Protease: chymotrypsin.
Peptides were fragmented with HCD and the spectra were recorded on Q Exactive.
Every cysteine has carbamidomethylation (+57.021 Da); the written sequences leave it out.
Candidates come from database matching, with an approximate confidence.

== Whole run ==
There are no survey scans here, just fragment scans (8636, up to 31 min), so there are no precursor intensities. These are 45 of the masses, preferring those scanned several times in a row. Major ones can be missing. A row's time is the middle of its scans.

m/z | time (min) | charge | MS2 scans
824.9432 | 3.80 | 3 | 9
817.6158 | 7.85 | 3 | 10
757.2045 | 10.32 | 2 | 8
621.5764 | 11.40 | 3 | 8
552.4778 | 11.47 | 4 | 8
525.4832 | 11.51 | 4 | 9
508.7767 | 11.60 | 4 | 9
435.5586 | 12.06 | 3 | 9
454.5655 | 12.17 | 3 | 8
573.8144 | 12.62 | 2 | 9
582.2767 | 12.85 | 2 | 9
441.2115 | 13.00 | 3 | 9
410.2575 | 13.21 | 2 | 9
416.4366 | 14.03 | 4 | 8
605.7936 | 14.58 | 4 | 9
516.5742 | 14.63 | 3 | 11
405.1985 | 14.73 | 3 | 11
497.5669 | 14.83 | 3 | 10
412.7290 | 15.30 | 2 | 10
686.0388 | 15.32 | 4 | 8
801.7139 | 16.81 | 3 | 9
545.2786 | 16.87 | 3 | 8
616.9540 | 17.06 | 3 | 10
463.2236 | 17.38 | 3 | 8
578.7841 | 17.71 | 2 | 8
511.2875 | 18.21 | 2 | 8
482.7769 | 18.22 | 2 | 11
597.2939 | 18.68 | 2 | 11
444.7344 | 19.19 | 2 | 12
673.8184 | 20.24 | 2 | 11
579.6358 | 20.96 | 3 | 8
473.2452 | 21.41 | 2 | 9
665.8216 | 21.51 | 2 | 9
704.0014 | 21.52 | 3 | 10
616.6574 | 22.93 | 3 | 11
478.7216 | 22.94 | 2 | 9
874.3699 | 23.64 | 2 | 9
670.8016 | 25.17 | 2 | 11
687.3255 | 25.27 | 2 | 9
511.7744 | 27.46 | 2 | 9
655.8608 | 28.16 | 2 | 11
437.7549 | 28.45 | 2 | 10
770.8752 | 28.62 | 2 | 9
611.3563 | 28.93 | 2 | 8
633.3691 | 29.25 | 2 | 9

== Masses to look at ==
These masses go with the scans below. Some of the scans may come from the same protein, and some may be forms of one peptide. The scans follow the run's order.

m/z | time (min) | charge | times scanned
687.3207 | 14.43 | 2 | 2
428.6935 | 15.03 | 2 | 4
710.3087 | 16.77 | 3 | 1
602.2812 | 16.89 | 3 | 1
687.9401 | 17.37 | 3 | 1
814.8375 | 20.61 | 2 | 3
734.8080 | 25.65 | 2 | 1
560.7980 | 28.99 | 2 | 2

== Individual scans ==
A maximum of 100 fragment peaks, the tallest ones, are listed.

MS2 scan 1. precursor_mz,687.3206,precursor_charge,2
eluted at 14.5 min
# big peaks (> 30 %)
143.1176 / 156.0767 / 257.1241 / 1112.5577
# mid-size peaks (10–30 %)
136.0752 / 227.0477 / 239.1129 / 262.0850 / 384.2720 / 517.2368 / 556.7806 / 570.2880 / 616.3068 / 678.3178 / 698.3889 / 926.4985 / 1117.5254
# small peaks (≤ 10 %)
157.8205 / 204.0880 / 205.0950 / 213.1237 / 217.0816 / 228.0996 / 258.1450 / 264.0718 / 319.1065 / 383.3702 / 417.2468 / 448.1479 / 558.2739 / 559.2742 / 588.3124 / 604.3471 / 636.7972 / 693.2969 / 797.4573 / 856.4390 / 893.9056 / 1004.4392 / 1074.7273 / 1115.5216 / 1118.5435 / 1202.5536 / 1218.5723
Annotated peaks:
- 156.0767: y1
- 257.1241: y2
- 570.2880: y5
- 698.3889: y6
- 797.4573: y7
- 926.4985: y8
- 1112.5577: y10
- 556.7806: y10^2
- 636.7972: y11^2
- 262.0850: b2
- 319.1065: b3
- 448.1479: b4
- 1004.4392: b9
- 1117.5254: b10
- 559.2742: b10^2
- 1218.5723: b11
- 239.1129: y2-H2O
- 678.3178: precursor-H2O^2
- 258.1450: int. KE
Sequence: TCGEEVKEAITH
Confidence in the match: 0.99
Competing matches: -

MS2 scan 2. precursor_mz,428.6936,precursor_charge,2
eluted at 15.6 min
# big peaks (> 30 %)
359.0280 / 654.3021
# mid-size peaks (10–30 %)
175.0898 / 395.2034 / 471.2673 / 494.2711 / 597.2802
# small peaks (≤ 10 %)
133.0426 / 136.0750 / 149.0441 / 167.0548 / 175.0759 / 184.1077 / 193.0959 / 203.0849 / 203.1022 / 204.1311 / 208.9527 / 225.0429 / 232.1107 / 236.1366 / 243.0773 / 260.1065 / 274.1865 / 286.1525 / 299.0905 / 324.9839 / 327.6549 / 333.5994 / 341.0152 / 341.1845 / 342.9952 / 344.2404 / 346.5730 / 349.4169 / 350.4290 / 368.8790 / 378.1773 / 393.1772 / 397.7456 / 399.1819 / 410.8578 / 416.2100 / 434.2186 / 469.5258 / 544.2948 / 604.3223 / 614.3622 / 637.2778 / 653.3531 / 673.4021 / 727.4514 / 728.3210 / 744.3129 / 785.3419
Annotated peaks:
- 597.2802: y4
- 654.3021: y5
- 327.6549: y5^2
- 785.3419: y6
- 393.1772: y6^2
- 203.0849: b2
- 260.1065: b3
- 637.2778: y5-NH3
- 175.0898: a2
- 232.1107: a3
Sequence: AMGQRM[+15.9949]F
Confidence in the match: 0.95
Competing matches: -

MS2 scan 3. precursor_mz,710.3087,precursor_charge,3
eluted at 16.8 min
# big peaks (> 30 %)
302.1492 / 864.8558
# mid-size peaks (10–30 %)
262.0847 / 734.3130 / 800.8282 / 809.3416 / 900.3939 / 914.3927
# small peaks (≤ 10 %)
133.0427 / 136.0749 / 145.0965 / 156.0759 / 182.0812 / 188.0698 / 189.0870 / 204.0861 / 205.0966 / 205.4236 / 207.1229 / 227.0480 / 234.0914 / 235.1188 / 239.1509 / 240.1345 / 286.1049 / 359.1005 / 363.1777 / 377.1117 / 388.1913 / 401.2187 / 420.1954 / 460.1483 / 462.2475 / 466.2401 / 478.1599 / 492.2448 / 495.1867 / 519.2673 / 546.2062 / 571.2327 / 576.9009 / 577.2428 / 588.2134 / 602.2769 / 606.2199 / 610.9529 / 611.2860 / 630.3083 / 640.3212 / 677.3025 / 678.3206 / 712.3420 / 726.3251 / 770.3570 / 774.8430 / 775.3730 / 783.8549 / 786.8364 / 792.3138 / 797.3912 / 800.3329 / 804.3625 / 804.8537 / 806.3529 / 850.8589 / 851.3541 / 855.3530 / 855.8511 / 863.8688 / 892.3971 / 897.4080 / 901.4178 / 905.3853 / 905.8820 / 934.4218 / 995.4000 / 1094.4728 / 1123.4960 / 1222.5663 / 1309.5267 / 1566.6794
Annotated peaks:
- 205.0966: y1
- 302.1492: y2
- 401.2187: y3
- 934.4218: y16^2
- 262.0847: b2
- 377.1117: b3
- 478.1599: b4
- 606.2199: b5
- 734.3130: b6
- 1309.5267: b11
- 800.8282: b14^2
- 864.8558: b15^2
- 914.3927: b16^2
- 359.1005: b3-H2O
- 460.1483: b4-H2O
- 588.2134: b5-H2O
- 792.3138: b14-NH3^2
- 855.8511: b15-H2O^2
- 905.3853: b16-H2O^2
- 905.8820: b16-NH3^2
- 234.0914: a2
- 207.1229: int. PH-CO
- 235.1188: int. PH
- 363.1777: int. PHQ
- 420.1954: int. QGPH
- 462.2475: int. PHQV
- 133.0427: imm. C(cam)
Sequence: TCDTQKGTCEQGPHQVPW
Confidence in the match: 0.99
Competing matches: -

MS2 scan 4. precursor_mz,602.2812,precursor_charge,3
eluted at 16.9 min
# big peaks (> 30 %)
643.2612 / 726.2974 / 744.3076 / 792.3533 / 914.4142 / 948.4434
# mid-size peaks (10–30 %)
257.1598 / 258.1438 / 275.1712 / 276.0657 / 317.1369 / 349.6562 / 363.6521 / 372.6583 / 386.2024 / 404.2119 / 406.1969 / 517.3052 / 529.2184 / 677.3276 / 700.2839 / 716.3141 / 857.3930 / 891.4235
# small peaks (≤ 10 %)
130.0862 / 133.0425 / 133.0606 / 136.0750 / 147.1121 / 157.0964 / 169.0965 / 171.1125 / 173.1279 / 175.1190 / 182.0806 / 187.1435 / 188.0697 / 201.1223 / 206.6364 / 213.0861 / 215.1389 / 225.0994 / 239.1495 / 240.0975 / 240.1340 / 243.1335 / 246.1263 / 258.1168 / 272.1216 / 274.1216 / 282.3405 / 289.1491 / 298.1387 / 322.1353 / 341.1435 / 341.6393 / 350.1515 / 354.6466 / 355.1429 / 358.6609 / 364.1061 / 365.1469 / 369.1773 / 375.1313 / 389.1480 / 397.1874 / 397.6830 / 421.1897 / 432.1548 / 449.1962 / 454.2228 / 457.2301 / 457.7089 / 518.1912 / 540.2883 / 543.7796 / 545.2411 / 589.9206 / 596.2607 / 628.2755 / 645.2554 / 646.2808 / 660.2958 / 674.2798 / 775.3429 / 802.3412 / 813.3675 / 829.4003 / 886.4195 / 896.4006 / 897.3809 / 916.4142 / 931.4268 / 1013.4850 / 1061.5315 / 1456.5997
Annotated peaks:
- 147.1121: y1
- 275.1712: y2
- 404.2119: y3
- 677.3276: y5
- 792.3533: y6
- 891.4235: y7
- 948.4434: y8
- 1061.5315: y9
- 317.1369: b2
- 529.2184: b4
- 643.2612: b5
- 322.1353: b5^2
- 744.3076: b6
- 372.6583: b6^2
- 857.3930: b7
- 914.4142: b8
- 457.7089: b8^2
- 1013.4850: b9
- 130.0862: y1-NH3
- 257.1598: y2-H2O
- 258.1438: y2-NH3
- 386.2024: y3-H2O
- 660.2958: y5-NH3
- 931.4268: y8-NH3
- 726.2974: b6-H2O
- 363.6521: b6-H2O^2
- 896.4006: b8-H2O
- 897.3809: b8-NH3
- 449.1962: b8-NH3^2
- 716.3141: a6
- 829.4003: a7
- 886.4195: a8
- 157.0964: int. GV
- 171.1125: int. LG
- 187.1435: int. TL-CO
- 213.0861: int. PD
- 215.1389: int. TL
- 243.1335: int. IE
- 246.1263: int. CI-CO
- 272.1216: int. GVD
- 274.1216: int. CI
- 276.0657: int. DC
- 375.1313: int. VDC
- 389.1480: int. DCI
- 432.1548: int. GVDC
- 518.1912: int. DCIE
- 133.0425: imm. C(cam)
Sequence: RCPDNTLGVDCIEQK
Confidence in the match: 0.99
Competing matches: -

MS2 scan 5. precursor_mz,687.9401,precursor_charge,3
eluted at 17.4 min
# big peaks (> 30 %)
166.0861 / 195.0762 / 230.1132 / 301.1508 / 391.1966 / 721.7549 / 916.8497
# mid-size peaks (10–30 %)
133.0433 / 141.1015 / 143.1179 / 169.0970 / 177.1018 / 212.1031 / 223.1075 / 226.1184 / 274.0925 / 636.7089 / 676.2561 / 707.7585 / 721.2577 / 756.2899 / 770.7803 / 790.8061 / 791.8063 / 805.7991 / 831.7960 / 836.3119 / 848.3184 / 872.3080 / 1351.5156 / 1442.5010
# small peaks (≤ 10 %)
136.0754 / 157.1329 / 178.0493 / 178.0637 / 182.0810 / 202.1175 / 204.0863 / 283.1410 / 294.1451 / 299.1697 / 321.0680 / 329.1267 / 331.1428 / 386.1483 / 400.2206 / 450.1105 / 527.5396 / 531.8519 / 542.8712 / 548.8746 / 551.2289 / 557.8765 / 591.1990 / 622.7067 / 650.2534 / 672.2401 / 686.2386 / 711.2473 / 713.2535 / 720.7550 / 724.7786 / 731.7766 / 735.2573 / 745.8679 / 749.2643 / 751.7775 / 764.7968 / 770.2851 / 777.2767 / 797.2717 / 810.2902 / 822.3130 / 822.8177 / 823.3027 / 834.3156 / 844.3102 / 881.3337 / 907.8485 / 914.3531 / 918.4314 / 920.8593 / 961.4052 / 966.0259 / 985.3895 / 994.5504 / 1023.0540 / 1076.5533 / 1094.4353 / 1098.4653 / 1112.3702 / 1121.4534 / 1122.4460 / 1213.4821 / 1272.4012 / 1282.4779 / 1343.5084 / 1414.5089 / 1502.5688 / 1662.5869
Annotated peaks:
- 166.0861: y1
- 223.1075: y2
- 294.1451: y3
- 391.1966: y4
- 551.2289: y5
- 848.3184: y7
- 961.4052: y8
- 1098.4653: y9
- 1213.4821: y10
- 1502.5688: y12
- 751.7775: y12^2
- 1662.5869: y13
- 831.7960: y13^2
- 881.3337: y14^2
- 916.8497: y15^2
- 230.1132: b2
- 301.1508: b3
- 400.2206: b4
- 756.2899: b12^2
- 836.3119: b13^2
- 907.8485: y15-H2O^2
- 212.1031: b2-H2O
- 283.1410: b3-H2O
- 202.1175: a2
- 141.1015: int. PA-CO
- 169.0970: int. PA
- 226.1184: int. PAG
- 299.1697: int. QAV
- 321.0680: int. CC
- 329.1267: int. CPA
- 331.1428: int. AVC
- 386.1483: int. CPAG
- 450.1105: int. CCE
- 133.0433: imm. C(cam)
Sequence: TQAVCCEDHIHCCPAGF
Confidence in the match: 0.99
Competing matches: -

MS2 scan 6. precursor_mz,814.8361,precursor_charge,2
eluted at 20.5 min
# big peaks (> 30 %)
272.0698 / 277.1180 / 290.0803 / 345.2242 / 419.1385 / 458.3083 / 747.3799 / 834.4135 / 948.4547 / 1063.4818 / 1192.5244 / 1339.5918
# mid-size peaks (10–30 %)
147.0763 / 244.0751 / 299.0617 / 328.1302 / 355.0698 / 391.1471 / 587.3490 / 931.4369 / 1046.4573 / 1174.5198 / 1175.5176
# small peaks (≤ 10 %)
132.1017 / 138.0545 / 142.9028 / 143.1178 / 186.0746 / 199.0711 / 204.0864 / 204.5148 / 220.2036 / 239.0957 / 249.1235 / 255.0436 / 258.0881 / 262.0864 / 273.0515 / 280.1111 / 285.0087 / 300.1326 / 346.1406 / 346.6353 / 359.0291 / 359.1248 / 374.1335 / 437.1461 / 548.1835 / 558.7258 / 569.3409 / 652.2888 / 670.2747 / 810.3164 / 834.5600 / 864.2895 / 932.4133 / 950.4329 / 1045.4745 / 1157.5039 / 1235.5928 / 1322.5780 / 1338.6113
Annotated peaks:
- 132.1017: y1
- 345.2242: y3
- 458.3083: y4
- 587.3490: y5
- 747.3799: y6
- 834.4135: y7
- 948.4547: y8
- 1063.4818: y9
- 1192.5244: y10
- 1339.5918: y11
- 290.0803: b2
- 437.1461: b3
- 569.3409: y5-H2O
- 931.4369: y8-NH3
- 1045.4745: y9-H2O
- 1046.4573: y9-NH3
- 1174.5198: y10-H2O
- 272.0698: b2-H2O
- 419.1385: b3-H2O
- 548.1835: b4-H2O
- 864.2895: b7-H2O
- 262.0864: a2
- 249.1235: int. FE-CO
- 277.1180: int. FE
Sequence: ECFEN[+0.9840]NSCEIRGL
Confidence in the match: 0.98
Competing matches: -

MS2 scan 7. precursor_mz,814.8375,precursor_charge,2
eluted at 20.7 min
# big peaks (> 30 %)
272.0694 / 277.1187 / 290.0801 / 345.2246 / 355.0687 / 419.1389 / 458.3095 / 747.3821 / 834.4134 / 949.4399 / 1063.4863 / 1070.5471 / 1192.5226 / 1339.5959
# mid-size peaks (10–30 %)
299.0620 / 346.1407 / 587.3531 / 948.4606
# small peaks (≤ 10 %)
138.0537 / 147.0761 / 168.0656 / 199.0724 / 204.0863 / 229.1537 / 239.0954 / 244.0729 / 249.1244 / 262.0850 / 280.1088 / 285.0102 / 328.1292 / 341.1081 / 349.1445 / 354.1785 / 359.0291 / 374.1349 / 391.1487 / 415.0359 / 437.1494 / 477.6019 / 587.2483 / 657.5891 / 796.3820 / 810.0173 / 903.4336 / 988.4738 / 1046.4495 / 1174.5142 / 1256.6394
Same precursor as scan 6 and at about the same time. Recurring here: scan 6's y4, y5, y6, y7, y8, y9, y10 and y11.
Annotated peaks:
- 345.2246: y3
- 458.3095: y4
- 587.3531: y5
- 747.3821: y6
- 834.4134: y7
- 948.4606: y8
- 1063.4863: y9
- 1192.5226: y10
- 1339.5959: y11
- 290.0801: b2
- 437.1494: b3
- 1046.4495: y9-NH3
- 1174.5142: y10-H2O
- 272.0694: b2-H2O
- 419.1389: b3-H2O
- 262.0850: a2
- 249.1244: int. FE-CO
- 277.1187: int. FE
Sequence: ECFEN[+0.9840]NSCEIRGL
Confidence in the match: 0.50
Competing matches: ECFENN[+0.9840]SCEIRGL (0.45)
The doubt is over which residue is modified.

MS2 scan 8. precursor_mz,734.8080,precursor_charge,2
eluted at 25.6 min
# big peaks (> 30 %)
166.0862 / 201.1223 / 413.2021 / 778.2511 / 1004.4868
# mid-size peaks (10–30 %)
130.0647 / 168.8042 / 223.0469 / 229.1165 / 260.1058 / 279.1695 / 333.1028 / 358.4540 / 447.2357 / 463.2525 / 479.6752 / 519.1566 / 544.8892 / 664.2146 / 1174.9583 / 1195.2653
Annotated peaks:
- 166.0862: y1
- 279.1695: y2
- 260.1058: b2
- 664.2146: b5
- 778.2511: b6
- 413.2021: int. PTVD
Sequence: VCDCENPTVDLF
Confidence in the match: 0.90
Competing matches: -

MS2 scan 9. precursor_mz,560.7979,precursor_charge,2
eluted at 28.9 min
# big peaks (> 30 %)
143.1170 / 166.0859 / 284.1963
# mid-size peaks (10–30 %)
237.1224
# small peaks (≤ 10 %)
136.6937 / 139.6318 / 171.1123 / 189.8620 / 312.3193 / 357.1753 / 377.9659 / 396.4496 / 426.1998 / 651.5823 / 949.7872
Annotated peaks:
- 166.0859: y1
- 237.1224: y2
- 171.1123: b2
- 284.1963: b3
- 143.1170: a2
- 357.1753: int. VDAA
Sequence: GIILDSVDAAF
Confidence in the match: 0.85
Competing matches: -

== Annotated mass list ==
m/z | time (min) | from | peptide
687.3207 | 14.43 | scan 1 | TCGEEVKEAITH
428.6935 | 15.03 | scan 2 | AMGQRM[+15.9949]F
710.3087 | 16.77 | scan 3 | TCDTQKGTCEQGPHQVPW
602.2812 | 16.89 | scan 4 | RCPDNTLGVDCIEQK
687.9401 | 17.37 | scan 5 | TQAVCCEDHIHCCPAGF
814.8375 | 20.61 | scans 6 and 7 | ECFEN[+0.9840]NSCEIRGL
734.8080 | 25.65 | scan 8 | VCDCENPTVDLF
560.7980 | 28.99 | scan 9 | GIILDSVDAAF